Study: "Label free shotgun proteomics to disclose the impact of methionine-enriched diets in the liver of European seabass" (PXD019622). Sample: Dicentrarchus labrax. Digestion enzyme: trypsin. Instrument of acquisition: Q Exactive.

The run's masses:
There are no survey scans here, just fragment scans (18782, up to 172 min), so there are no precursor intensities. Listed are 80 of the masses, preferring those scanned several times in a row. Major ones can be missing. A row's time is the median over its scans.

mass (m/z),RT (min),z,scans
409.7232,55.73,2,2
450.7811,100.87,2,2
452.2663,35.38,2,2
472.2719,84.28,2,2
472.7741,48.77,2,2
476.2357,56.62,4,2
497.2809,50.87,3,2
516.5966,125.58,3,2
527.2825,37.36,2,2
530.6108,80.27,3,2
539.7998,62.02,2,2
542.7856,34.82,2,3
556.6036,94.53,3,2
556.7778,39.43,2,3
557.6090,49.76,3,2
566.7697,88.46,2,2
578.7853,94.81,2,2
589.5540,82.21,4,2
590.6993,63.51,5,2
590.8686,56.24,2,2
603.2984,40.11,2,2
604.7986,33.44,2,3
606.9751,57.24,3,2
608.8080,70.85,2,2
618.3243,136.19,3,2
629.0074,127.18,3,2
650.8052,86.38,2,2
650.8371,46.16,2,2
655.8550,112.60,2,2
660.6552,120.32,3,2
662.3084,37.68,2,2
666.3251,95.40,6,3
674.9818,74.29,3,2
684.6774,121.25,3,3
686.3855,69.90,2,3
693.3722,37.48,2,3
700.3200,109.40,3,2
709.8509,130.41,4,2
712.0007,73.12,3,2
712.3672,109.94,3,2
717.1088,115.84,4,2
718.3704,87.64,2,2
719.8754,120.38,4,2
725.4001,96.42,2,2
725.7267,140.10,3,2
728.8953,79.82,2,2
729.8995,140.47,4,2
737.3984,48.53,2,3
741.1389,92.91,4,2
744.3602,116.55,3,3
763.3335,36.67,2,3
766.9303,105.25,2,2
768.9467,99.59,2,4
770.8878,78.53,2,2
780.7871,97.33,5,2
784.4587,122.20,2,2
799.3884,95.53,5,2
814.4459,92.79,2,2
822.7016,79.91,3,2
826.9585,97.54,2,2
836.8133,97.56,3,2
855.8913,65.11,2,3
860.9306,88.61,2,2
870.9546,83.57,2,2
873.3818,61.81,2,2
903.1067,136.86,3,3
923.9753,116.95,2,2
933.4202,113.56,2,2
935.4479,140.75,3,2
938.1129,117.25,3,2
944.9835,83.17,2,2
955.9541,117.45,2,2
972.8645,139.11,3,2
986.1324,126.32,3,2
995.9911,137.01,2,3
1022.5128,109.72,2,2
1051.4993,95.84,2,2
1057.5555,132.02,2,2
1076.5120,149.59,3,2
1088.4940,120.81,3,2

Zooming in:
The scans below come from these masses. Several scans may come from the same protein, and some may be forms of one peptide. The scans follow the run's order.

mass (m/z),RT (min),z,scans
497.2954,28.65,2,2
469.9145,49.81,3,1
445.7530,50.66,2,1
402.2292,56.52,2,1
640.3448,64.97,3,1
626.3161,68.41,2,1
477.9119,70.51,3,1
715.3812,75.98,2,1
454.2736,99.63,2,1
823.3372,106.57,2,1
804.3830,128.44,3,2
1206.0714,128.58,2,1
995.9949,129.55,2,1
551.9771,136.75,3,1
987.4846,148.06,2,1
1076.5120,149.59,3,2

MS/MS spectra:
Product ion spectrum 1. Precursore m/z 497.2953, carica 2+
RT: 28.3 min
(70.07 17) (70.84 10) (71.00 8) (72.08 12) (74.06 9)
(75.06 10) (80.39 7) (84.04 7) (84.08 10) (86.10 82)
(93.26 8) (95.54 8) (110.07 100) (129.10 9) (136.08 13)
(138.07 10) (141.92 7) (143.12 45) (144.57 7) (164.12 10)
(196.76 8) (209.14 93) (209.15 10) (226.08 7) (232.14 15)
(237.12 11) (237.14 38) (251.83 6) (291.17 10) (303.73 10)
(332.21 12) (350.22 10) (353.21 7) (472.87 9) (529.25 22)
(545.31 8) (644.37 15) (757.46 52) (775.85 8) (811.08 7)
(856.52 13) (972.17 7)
Best hit: HVIVLAEGR (99%)
From: adenosylhomocysteinase (ahcy, A0A8C4GPH7)
Peaks accounted for:
mz,ion
72.08,V immonium
84.04,E-H2O immonium
86.10,L/I immonium
110.07,H immonium
209.14,a2
232.14,y2
237.14,b2
332.21,b3-H2O
350.22,b3
545.31,y5
644.37,y6
757.46,y7
856.52,y8

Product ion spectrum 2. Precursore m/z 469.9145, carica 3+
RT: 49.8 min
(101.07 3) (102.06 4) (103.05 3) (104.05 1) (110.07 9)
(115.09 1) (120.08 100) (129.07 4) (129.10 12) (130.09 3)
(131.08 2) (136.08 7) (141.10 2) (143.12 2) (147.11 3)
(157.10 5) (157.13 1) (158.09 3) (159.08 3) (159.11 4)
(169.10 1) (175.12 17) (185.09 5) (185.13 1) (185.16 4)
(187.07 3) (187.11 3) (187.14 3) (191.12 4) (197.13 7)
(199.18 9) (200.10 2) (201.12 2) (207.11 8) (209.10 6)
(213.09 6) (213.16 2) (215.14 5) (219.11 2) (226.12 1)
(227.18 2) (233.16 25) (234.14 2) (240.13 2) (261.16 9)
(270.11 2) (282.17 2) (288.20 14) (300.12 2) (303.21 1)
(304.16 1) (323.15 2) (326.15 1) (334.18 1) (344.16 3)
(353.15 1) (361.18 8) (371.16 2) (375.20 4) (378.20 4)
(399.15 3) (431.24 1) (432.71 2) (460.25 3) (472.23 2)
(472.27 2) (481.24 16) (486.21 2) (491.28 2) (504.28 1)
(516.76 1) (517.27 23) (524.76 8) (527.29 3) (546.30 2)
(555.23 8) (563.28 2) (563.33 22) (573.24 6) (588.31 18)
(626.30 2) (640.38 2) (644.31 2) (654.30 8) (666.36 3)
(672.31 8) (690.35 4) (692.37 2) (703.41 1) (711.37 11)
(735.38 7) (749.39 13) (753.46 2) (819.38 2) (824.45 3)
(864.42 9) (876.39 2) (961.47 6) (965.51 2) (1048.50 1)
Best hit: FLVSPDGEPYKR (99%)
From: Glutathione peroxidase (GPX, E6ZG62)
Peaks accounted for:
mz,ion
102.06,E immonium
120.08,F immonium
136.08,Y immonium
157.10,internal SP-CO
158.09,y1-NH3
159.08,internal GE-CO
159.11,internal VS-CO
169.10,internal VS-H2O
175.12,y1
185.09,internal SP
185.16,internal LV-CO
187.07,internal GE
187.11,internal VS
213.09,internal PD
213.16,internal LV
233.16,a2
261.16,b2
270.11,internal PDG
282.17,y4 2+
300.12,internal SPD
303.21,y2
375.20,y6 2+
399.15,internal PDGE
432.71,y7 2+
472.23,y8-H2O 2+
481.24,y8 2+
524.76,y9 2+
546.30,y4-NH3
563.33,y4
692.37,y5
749.39,y6
864.42,y7
961.47,y8
1048.50,y9

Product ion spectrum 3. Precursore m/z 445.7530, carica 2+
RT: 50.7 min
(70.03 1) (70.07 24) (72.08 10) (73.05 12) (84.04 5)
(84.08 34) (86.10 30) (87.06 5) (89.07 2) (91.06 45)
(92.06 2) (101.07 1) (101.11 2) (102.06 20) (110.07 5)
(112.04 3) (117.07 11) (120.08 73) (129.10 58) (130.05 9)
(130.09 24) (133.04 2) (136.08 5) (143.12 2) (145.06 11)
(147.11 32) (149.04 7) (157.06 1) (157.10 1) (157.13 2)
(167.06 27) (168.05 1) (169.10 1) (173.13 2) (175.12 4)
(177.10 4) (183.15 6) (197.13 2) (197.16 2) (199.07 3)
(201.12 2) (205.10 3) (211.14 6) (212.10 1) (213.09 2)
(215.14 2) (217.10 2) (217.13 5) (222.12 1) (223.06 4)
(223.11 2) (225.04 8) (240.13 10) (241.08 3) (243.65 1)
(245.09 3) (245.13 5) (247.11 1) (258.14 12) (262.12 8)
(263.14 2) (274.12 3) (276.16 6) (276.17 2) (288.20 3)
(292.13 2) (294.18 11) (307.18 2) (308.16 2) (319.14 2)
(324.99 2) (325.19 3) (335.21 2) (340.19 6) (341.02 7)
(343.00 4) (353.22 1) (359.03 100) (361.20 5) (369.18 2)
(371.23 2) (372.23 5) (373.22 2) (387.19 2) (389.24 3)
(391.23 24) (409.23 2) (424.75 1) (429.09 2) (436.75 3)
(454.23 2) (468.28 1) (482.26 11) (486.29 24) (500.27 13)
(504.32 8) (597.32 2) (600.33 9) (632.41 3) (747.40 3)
Best hit: [+42.0106]-SEKLPFK (99%)
From: adenosylhomocysteinase (ahcy, A0A8C4GPH7)
Peaks accounted for:
mz,ion
70.07,P immonium
84.04,E-H2O immonium
84.08,K-NH3 immonium
86.10,L/I immonium
101.11,K immonium
102.06,a1
120.08,F immonium
129.10,y1-H2O
130.05,b1
130.09,y1-NH3
147.11,y1
241.08,b2-H2O
276.17,y2-H2O
294.18,y2
353.22,internal EKL-H2O
369.18,b3-H2O
371.23,internal EKL
372.23,y6-H2O 2+
373.22,y3-H2O
387.19,b3
391.23,y3
436.75,prec-H2O 2+
468.28,internal EKLP
482.26,b4-H2O
500.27,b4
504.32,y4
597.32,b5
632.41,y5

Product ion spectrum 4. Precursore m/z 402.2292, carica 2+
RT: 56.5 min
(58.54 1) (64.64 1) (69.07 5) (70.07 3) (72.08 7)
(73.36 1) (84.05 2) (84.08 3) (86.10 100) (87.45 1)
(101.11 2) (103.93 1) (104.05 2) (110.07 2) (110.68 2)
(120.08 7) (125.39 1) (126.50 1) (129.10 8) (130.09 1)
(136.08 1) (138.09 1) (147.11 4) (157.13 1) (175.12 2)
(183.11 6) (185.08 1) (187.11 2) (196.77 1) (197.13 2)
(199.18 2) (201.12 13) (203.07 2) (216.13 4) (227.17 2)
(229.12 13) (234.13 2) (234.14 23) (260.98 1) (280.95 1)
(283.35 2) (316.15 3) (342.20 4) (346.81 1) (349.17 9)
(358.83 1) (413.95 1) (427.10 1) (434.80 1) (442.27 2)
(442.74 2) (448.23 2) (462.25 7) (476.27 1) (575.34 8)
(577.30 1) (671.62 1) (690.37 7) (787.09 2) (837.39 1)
Best hit: IDLLDSK (98%)
From: Tyrosine--tRNA ligase (yars1, A0A8C4F954)
Peaks accounted for:
mz,ion
84.08,K-NH3 immonium
86.10,L/I immonium
101.11,K immonium
129.10,y1-H2O
130.09,y1-NH3
147.11,y1
199.18,internal LL-CO
201.12,a2
203.07,internal DS
216.13,y2-H2O
227.17,internal LL
229.12,b2
234.14,y2
316.15,internal LDS
342.20,b3
349.17,y3
462.25,y4
575.34,y5
690.37,y6

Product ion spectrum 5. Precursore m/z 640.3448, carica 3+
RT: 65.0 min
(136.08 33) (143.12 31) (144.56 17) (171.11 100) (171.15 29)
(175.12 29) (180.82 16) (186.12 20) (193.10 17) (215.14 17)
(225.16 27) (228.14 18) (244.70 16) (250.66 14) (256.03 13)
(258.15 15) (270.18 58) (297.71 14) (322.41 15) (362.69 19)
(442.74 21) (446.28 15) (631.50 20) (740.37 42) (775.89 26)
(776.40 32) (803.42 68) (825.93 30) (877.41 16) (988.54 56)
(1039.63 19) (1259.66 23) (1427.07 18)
Best hit: VAVVAGYGDVGKGC[+57.0215]VQALR (90%)
From: adenosylhomocysteinase (ahcy, A0A8C4GPH7)
Peaks accounted for:
mz,ion
136.08,Y immonium
143.12,a2
171.11,b2
175.12,y1
186.12,internal GK
228.14,internal VQ
270.18,b3
740.37,y14 2+
775.89,y15 2+
776.40,y15 2+ M+1
803.42,y7
988.54,y9
1259.66,y12

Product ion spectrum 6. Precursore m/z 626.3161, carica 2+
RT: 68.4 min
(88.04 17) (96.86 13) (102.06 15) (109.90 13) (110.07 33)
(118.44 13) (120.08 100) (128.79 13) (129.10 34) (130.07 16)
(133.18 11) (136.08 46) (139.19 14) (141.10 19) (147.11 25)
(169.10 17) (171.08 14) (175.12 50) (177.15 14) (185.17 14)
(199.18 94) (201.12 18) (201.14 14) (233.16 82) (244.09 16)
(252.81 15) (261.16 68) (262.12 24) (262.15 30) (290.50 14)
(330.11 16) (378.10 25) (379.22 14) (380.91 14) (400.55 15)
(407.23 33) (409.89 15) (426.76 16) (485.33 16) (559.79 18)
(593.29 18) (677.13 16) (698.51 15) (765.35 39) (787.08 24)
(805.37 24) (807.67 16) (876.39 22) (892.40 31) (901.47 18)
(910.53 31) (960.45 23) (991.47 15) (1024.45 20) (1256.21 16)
Against scan 2, the neutral mass is about 156.10 Da lighter. Recurring here: scan 2's b2. Shifted by that mass: scan 2's y2 to 147.11 (y1 here), y4 to 407.23 (y3 here), y6 to 593.29 (y5 here), y8 to 805.37 (y7 here), y9 to 892.40 (y8 here).
Best hit: FLVSPDGEPYK (99%)
From: Glutathione peroxidase (GPX, E6ZG62)
Peaks accounted for:
mz,ion
88.04,D immonium
102.06,E immonium
120.08,F immonium
129.10,y1-H2O
136.08,Y immonium
147.11,y1
233.16,a2
261.16,b2
407.23,y3
593.29,y5
805.37,y7
892.40,y8
991.47,y9

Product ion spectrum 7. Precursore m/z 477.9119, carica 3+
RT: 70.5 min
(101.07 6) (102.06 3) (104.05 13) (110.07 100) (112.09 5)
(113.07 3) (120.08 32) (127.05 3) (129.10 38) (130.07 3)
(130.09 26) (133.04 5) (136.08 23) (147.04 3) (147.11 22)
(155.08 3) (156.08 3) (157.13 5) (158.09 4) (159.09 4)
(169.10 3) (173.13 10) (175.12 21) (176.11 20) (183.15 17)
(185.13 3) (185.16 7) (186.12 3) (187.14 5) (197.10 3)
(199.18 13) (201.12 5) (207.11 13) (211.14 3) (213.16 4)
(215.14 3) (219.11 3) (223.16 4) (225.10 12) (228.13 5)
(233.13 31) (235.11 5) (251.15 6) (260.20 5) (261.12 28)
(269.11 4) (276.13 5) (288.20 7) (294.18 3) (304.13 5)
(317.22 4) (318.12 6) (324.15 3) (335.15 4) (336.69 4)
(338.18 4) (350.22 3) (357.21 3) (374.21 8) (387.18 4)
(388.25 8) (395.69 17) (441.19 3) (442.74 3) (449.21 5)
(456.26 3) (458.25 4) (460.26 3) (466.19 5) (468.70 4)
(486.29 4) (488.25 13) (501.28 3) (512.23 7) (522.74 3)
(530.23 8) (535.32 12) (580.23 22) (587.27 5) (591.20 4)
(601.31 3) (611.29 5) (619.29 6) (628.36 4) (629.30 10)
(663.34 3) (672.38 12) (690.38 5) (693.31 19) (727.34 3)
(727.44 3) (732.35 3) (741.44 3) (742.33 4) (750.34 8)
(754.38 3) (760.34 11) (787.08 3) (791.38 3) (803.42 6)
Best hit: HSFSAVMHFAGLK (99%)
From: UDP-glucose 4-epimerase (zbtb8a, A0A8C4DCH4)
Peaks accounted for:
mz,ion
104.05,M immonium
110.07,H immonium
120.08,F immonium
129.10,y1-H2O
130.09,y1-NH3
147.11,y1
197.10,a2
225.10,b2
260.20,y2
276.13,internal FAG
317.22,y3
336.69,y6 2+
388.25,y4
441.19,b4-H2O
449.21,b8 2+
512.23,b5-H2O
522.74,b9 2+
530.23,b5
535.32,y5
601.31,a6
611.29,b6-H2O
629.30,b6
672.38,y6
732.35,a7
742.33,b7-H2O
760.34,b7
803.42,y7

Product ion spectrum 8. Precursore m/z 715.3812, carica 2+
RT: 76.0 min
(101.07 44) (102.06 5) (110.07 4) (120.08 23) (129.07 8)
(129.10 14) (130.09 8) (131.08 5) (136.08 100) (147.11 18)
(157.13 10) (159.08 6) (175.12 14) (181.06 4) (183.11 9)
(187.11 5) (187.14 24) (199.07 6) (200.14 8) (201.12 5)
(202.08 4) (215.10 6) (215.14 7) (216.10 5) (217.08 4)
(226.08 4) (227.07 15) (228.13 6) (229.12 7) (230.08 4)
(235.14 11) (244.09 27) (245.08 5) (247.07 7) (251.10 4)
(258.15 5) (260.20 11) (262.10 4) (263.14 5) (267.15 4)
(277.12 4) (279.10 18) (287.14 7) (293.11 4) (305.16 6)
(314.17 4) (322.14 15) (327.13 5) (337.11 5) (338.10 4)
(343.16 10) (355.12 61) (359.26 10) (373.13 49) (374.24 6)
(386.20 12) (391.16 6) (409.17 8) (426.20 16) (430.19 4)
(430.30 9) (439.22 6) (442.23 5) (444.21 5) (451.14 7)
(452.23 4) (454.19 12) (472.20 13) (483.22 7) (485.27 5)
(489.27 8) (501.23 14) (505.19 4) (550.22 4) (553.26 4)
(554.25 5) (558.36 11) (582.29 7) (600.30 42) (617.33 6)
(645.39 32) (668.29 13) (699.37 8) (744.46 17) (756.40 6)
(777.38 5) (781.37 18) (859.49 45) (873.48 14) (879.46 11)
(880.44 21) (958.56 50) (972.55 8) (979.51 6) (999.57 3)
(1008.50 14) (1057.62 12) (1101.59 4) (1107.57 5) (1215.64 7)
Best hit: EDQVVDVSGAAVLK (99%)
From: acylglycerol lipase (LOC127371258, A0A8P4KHD5)
Peaks accounted for:
mz,ion
101.07,Q immonium
102.06,a1
129.10,y1-H2O
130.09,y1-NH3
147.11,y1
216.10,internal SGA
217.08,a2
227.07,b2-H2O
245.08,b2
260.20,y2
287.14,internal SGAA
314.17,internal VVD
343.16,internal DQV
355.12,b3-H2O
359.26,y3
373.13,b3
430.30,y4
442.23,internal DQVV
444.21,a4
454.19,b4-H2O
472.20,b4
553.26,b5-H2O
554.25,b5-NH3
558.36,y6
645.39,y7
668.29,b6-H2O
744.46,y8
859.49,y9
958.56,y10
1057.62,y11

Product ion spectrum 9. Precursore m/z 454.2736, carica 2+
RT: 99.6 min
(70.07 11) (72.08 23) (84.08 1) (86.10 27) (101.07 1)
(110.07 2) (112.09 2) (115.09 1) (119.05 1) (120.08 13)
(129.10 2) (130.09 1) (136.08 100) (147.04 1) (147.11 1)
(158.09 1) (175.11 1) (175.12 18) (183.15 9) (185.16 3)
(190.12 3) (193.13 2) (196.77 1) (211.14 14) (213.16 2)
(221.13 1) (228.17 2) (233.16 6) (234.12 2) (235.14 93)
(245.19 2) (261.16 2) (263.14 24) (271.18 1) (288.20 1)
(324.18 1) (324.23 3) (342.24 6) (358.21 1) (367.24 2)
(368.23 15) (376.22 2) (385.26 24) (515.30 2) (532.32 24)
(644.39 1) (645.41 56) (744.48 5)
Best hit: YVLFPLR (99%)
From: Tyrosine--tRNA ligase (yars1, A0A8C4F954)
Peaks accounted for:
mz,ion
70.07,P immonium
72.08,V immonium
86.10,L/I immonium
112.09,R-NH3 immonium
120.08,F immonium
136.08,Y immonium
158.09,y1-NH3
175.12,y1
183.15,internal PL-CO
185.16,internal VL-CO
211.14,internal PL
213.16,internal VL
233.16,internal LF-CO
235.14,a2
261.16,internal LF
263.14,b2
271.18,y2-NH3
288.20,y2
358.21,b3-H2O
367.24,y3-H2O
368.23,y3-NH3
376.22,b3
385.26,y3
515.30,y4-NH3
532.32,y4
645.41,y5
744.48,y6

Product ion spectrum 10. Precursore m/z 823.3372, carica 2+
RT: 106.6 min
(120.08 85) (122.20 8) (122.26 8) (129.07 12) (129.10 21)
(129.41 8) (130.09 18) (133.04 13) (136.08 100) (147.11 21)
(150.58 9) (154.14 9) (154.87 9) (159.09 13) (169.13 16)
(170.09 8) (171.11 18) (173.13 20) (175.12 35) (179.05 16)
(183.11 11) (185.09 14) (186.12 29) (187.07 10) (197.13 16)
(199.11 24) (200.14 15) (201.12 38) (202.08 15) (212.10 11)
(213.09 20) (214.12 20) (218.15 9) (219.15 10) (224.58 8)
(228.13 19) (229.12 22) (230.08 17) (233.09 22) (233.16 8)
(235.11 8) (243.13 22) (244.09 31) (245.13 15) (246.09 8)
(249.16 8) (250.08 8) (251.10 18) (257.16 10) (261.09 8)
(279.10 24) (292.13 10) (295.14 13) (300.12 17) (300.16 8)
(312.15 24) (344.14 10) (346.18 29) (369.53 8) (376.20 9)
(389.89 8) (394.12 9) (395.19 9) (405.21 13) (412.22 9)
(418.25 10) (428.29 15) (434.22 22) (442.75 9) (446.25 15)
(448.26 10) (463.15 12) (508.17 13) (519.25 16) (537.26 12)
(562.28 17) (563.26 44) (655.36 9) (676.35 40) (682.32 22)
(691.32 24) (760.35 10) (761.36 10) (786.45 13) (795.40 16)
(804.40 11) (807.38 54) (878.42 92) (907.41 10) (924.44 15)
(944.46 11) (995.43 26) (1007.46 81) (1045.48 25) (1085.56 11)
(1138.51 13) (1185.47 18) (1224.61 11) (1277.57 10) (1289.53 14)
Best hit: YDDNMEAMLEC[+57.0215]VR (99%)
From: Proline dehydrogenase (PRODH2, E6ZH40)
Peaks accounted for:
mz,ion
133.04,C(cam) immonium
136.08,Y immonium
175.12,y1
251.10,a2
257.16,y2-NH3
261.09,b2-H2O
279.10,b2
394.12,b3
395.19,y6-H2O 2+
434.22,y3
508.17,b4
563.26,y4
676.35,y5
807.38,y6
878.42,y7
1007.46,y8
1138.51,y9

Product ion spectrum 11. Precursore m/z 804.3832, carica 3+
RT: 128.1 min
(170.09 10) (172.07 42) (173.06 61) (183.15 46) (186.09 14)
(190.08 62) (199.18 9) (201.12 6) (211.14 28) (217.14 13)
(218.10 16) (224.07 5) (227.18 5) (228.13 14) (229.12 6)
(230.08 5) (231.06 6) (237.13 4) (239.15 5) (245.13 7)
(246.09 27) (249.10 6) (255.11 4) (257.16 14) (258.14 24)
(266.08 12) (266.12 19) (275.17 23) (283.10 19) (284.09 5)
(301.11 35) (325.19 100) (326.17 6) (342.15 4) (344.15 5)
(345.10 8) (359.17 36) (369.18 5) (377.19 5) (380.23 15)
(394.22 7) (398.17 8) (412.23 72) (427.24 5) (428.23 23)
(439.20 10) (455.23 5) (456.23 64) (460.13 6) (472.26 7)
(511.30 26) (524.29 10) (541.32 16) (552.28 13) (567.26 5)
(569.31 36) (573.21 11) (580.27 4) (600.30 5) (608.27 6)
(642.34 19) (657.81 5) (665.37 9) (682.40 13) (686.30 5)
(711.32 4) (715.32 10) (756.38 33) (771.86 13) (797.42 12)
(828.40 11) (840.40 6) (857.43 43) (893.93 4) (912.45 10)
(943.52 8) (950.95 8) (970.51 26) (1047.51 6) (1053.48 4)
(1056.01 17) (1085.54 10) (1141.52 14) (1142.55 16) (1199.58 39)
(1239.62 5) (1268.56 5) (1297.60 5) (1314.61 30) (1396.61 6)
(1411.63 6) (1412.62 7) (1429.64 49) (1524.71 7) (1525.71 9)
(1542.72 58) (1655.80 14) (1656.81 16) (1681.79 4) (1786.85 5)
Best hit: DGQPLNMILDDGGDLTNMVHQK (99%)
From: adenosylhomocysteinase (ahcy, A0A8C4GPH7)
Peaks accounted for:
mz,ion
173.06,b2
183.15,internal PL-CO
186.09,internal GQ
199.18,internal IL-CO
201.12,internal LD-CO
211.14,internal PL
217.14,internal MI-CO
218.10,internal NM-CO
227.18,internal IL
228.13,internal LN
229.12,internal LD
230.08,internal DGG
231.06,internal DD
237.13,internal VH
245.13,internal MI
246.09,internal NM
257.16,y2-H2O
258.14,y2-NH3
266.12,internal HQ
275.17,y2
283.10,b3-H2O
284.09,b3-NH3
301.11,b3
325.19,internal PLN
344.15,internal LDD
345.10,internal DDGG
359.17,internal LNM
394.22,y3-H2O
398.17,b4
412.23,y3
456.23,internal PLNM
472.26,internal LNMI
511.30,y4
569.31,internal PLNMI
600.30,y11 2+
608.27,b6-NH3
642.34,y5
657.81,y12 2+
682.40,internal PLNMIL
715.32,y13 2+
756.38,y6
771.86,y14 2+
828.40,y15 2+
840.40,y7-NH3
857.43,y7
893.93,y16 2+
950.95,y17 2+
970.51,y8
1047.51,y19-NH3 2+
1056.01,y19 2+
1085.54,y9
1142.55,y10
1199.58,y11
1314.61,y12
1411.63,y13-H2O
1412.62,y13-NH3
1429.64,y13
1524.71,y14-H2O
1525.71,y14-NH3
1542.72,y14
1655.80,y15
1656.81,y15 M+1
1786.85,y16

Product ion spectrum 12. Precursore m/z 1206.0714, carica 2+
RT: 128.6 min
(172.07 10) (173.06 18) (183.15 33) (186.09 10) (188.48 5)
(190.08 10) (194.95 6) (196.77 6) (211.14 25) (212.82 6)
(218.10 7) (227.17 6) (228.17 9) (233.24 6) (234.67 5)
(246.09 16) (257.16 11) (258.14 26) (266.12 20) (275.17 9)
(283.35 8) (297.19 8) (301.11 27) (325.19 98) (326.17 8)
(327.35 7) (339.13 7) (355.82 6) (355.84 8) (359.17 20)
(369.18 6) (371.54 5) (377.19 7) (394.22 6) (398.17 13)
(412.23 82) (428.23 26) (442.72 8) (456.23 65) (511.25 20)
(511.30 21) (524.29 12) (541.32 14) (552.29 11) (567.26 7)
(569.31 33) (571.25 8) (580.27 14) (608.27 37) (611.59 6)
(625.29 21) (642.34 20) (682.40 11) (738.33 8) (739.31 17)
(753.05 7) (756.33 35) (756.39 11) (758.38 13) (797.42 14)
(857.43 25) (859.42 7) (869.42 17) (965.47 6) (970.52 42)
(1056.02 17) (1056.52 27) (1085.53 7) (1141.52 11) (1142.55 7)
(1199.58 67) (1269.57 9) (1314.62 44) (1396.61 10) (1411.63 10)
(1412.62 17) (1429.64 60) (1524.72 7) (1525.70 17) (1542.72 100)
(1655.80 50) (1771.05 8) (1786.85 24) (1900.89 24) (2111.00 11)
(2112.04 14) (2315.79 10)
The same neutral mass as scan 11, in a different charge state. Recurring here: that scan's y10, y11, y12, y13, y14, y15, y16 and y19 2+.
Best hit: DGQPLNMILDDGGDLTNMVHQK (99%)
From: adenosylhomocysteinase (ahcy, A0A8C4GPH7)
Peaks accounted for:
mz,ion
173.06,b2
183.15,internal PL-CO
186.09,internal GQ
211.14,internal PL
218.10,internal NM-CO
227.17,internal IL
246.09,internal NM
257.16,y2-H2O
258.14,y2-NH3
266.12,internal HQ
275.17,y2
301.11,b3
325.19,internal PLN
359.17,internal LNM
394.22,y3-H2O
398.17,b4
412.23,y3
456.23,internal PLNM
511.25,b5
511.30,y4
569.31,internal PLNMI
608.27,b6-NH3
625.29,b6
642.34,y5
682.40,internal PLNMIL
738.33,b7-H2O
739.31,b7-NH3
857.43,y7
869.42,b8
965.47,b9-NH3
970.52,y8
1056.02,y19 2+
1056.52,y19 2+ M+1
1142.55,y10
1199.58,y11
1269.57,b12
1314.62,y12
1411.63,y13-H2O
1412.62,y13-NH3
1429.64,y13
1524.72,y14-H2O
1525.70,y14-NH3
1542.72,y14
1655.80,y15
1786.85,y16
1900.89,y17

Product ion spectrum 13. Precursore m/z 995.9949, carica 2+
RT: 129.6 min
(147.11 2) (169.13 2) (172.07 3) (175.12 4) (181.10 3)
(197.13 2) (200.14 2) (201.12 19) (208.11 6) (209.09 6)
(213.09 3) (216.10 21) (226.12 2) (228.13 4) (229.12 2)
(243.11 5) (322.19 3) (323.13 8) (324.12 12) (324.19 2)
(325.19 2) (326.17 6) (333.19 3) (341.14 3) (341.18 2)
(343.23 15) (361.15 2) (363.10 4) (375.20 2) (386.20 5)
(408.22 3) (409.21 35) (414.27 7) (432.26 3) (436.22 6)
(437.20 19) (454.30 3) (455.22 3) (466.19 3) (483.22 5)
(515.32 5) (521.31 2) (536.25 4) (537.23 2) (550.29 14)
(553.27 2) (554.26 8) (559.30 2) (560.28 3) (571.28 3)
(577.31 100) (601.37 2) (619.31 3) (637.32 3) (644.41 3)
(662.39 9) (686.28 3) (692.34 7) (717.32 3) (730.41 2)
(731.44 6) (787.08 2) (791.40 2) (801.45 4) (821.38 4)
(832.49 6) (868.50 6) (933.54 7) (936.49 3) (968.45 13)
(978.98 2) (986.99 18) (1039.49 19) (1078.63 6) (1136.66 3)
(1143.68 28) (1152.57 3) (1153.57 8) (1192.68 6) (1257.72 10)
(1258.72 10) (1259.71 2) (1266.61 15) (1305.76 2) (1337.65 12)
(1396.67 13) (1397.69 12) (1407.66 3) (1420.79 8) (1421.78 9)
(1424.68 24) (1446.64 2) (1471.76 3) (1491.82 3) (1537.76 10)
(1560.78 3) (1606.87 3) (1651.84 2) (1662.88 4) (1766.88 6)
Best hit: QPDILSANLAFEDPSAFR (99%)
From: Proline dehydrogenase (PRODH2, E6ZH40)
Peaks accounted for:
mz,ion
175.12,y1
200.14,internal NL-CO
201.12,internal LS
208.11,b2-H2O
209.09,b2-NH3
213.09,internal PD
226.12,b2
228.13,internal NL
229.12,internal DI
322.19,y2
323.13,b3-H2O
324.12,b3-NH3
326.17,internal PDI
341.14,b3
386.20,internal LSAN
436.22,b4-H2O
437.20,b4-NH3
550.29,b5-NH3
559.30,y5-H2O
560.28,y5-NH3
577.31,y5
637.32,b6-NH3
692.34,y6
821.38,y7
968.45,y8
986.99,prec-H2O 2+
1039.49,y9
1152.57,y10
1153.57,b11-NH3
1266.61,y11
1337.65,y12
1396.67,b13-H2O
1407.66,y13-NH3
1424.68,y13
1537.76,y14

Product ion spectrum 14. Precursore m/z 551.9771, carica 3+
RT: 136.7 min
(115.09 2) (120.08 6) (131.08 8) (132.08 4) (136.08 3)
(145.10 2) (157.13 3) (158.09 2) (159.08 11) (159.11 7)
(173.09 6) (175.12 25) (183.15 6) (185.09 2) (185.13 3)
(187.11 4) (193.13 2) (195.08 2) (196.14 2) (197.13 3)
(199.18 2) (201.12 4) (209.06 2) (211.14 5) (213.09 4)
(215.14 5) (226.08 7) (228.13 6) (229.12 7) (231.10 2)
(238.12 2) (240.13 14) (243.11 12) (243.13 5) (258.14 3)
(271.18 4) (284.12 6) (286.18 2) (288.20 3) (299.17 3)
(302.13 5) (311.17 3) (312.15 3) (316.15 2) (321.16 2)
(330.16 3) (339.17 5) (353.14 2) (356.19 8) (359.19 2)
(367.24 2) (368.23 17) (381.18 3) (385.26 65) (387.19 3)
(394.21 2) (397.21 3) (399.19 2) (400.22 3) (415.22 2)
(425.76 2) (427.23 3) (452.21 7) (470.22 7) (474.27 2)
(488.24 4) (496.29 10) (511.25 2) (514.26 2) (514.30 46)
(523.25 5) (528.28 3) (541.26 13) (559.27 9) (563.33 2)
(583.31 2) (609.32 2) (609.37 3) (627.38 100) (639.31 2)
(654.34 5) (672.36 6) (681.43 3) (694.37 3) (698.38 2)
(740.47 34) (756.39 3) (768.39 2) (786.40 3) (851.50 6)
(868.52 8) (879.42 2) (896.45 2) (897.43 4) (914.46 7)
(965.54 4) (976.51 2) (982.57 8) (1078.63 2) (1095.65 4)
Best hit: ASVETALNQLLEPIR (99%)
From: Tyrosine--tRNA ligase (yars1, A0A8C4F954)
Peaks accounted for:
mz,ion
131.08,a2
145.10,internal TA-CO
157.13,internal AL-CO
158.09,y1-NH3
159.08,b2
159.11,internal SV-CO
173.09,internal TA
175.12,y1
183.15,internal PI-CO
185.13,internal AL
187.11,internal SV
193.13,y3 2+
201.12,internal VE-CO
211.14,internal PI
213.09,internal ET-H2O
215.14,internal LE-CO
228.13,internal LN
229.12,internal VE
231.10,internal ET
240.13,b3-H2O
243.11,internal NQ
243.13,internal LE
258.14,b3
271.18,y2-NH3
284.12,internal ETA-H2O
286.18,internal TAL
288.20,y2
299.17,internal ALN
302.13,internal ETA
312.15,internal VET-H2O
316.15,internal SVE
330.16,internal VET
356.19,internal LNQ
359.19,a4
367.24,y3-H2O
368.23,y3-NH3
385.26,y3
387.19,b4
400.22,internal TALN
415.22,internal ETAL
425.76,y7-H2O 2+
427.23,internal ALNQ
470.22,b5-H2O
488.24,b5
496.29,y4-H2O
514.30,y4
541.26,b6-H2O
559.27,b6
609.37,y5-H2O
627.38,y5
654.34,b7-H2O
672.36,b7
740.47,y6
768.39,b8-H2O
786.40,b8
851.50,y7-NH3
868.52,y7
896.45,b9-H2O
897.43,b9-NH3
914.46,b9
965.54,y8-NH3
982.57,y8
1078.63,y9-NH3
1095.65,y9

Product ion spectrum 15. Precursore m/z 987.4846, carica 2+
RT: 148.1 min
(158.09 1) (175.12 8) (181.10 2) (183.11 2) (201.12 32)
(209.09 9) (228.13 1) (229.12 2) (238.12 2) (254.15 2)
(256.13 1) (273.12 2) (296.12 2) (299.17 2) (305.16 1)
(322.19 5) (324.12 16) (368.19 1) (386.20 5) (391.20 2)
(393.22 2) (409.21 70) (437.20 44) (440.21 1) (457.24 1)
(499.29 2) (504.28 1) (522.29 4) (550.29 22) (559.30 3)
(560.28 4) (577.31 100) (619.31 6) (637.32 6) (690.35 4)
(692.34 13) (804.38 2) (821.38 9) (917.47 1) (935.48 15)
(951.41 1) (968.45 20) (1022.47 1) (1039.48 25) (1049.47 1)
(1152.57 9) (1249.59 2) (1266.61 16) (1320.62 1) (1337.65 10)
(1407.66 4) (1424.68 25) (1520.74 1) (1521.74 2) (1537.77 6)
Against scan 13, this peptide measures about 17.02 Da lighter. Recurring here: that scan's y7, y8, y9, y10, y11, y12, y13 and y14. Moved by the same mass: scan 13's b2 to 209.09, b3 to 324.12.
Best hit: [-17.0265]-QPDILSANLAFEDPSAFR (99%)
From: Proline dehydrogenase (PRODH2, E6ZH40)
Peaks accounted for:
mz,ion
158.09,y1-NH3
175.12,y1
181.10,a2
183.11,internal LS-H2O
201.12,internal LS
209.09,b2
228.13,internal NL
229.12,internal DI
238.12,internal PSA-H2O
256.13,internal PSA
273.12,internal SAN
296.12,a3
299.17,internal ANL
305.16,y2-NH3
322.19,y2
324.12,b3
386.20,internal LSAN
393.22,y3
409.21,a4
437.20,b4
522.29,a5
550.29,b5
559.30,y5-H2O
560.28,y5-NH3
577.31,y5
619.31,b6-H2O
637.32,b6
690.35,b7-H2O
692.34,y6
804.38,b8-H2O
821.38,y7
917.47,b9-H2O
935.48,b9
968.45,y8
1039.48,y9
1152.57,y10
1249.59,y11-NH3
1266.61,y11
1320.62,y12-NH3
1337.65,y12
1407.66,y13-NH3
1424.68,y13
1520.74,y14-NH3
1521.74,y14-NH3 M+1
1537.77,y14

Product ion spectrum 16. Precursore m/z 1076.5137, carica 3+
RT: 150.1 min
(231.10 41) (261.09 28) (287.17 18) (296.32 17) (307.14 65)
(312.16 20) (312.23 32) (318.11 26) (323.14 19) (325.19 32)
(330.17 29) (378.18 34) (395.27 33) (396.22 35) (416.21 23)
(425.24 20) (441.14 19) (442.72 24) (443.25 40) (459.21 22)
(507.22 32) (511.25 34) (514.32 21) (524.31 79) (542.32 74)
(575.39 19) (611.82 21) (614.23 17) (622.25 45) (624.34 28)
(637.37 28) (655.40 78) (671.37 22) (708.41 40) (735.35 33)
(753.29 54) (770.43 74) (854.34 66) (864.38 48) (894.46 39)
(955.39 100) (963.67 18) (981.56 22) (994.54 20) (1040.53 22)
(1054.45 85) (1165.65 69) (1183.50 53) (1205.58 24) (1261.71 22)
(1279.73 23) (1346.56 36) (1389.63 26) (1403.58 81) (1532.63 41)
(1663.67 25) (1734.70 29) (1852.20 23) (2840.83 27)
Best hit: VIVTEIDPINALQAAM[+15.9949]EGYEVTTMDEAC[+57.0215]K (99%)
From: adenosylhomocysteinase (ahcy, A0A8C4GPH7)
Peaks accounted for:
mz,ion
231.10,internal TE
307.14,y2
312.16,internal VTE-H2O
312.23,b3
325.19,internal PIN
330.17,internal VTE
378.18,y3
395.27,b4-H2O
396.22,internal PINA
443.25,internal IVTE
459.21,internal TEID
507.22,y4
514.32,a5
524.31,b5-H2O
542.32,b5
622.25,y5
637.37,internal PINALQ
655.40,b6
753.29,y6
770.43,b7
854.34,y7
955.39,y8
1054.45,y9
1165.65,b11
1183.50,y10
1261.71,b12-NH3
1346.56,y11
1403.58,y12
1532.63,y13

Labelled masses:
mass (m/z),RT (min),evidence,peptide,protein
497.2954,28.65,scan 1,HVIVLAEGR,ahcy
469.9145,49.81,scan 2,FLVSPDGEPYKR,GPX
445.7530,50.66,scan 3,[+42.0106]-SEKLPFK,ahcy
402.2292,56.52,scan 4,IDLLDSK,yars1
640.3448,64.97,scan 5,VAVVAGYGDVGKGC[+57.0215]VQALR,ahcy
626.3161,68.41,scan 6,FLVSPDGEPYK,GPX
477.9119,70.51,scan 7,HSFSAVMHFAGLK,zbtb8a
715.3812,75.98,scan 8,EDQVVDVSGAAVLK,acylglycerol lipase (A0A8P4KHD5)
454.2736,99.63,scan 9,YVLFPLR,yars1
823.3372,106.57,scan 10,YDDNMEAMLEC[+57.0215]VR,PRODH2
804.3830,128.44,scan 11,DGQPLNMILDDGGDLTNMVHQK,ahcy
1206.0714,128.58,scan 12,DGQPLNMILDDGGDLTNMVHQK,ahcy
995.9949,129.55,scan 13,QPDILSANLAFEDPSAFR,PRODH2
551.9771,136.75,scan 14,ASVETALNQLLEPIR,yars1
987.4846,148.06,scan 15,[-17.0265]-QPDILSANLAFEDPSAFR,PRODH2
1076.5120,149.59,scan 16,VIVTEIDPINALQAAM[+15.9949]EGYEVTTMDEAC[+57.0215]K,ahcy

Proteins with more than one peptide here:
- Scans 1, 3, 5, 11, 12 and 16: 5 peptides of adenosylhomocysteinase (ahcy, A0A8C4GPH7). These scans cover residues 2-8, 122-143, 216-234, 240-268 and 336-344 of its 433 residues.
- Scans 2 and 6: 2 peptides of Glutathione peroxidase (GPX, E6ZG62). These scans cover residues 109-120 of its 142 residues.
- Scans 4, 9 and 14: 3 peptides of Tyrosine--tRNA ligase (yars1, A0A8C4F954). These scans cover residues 232-238, 266-272 and 311-325 of its 534 residues.
- Scans 10, 13 and 15: 2 peptides of Proline dehydrogenase (PRODH2, E6ZH40). These scans cover residues 32-49 and 145-157 of its 462 residues.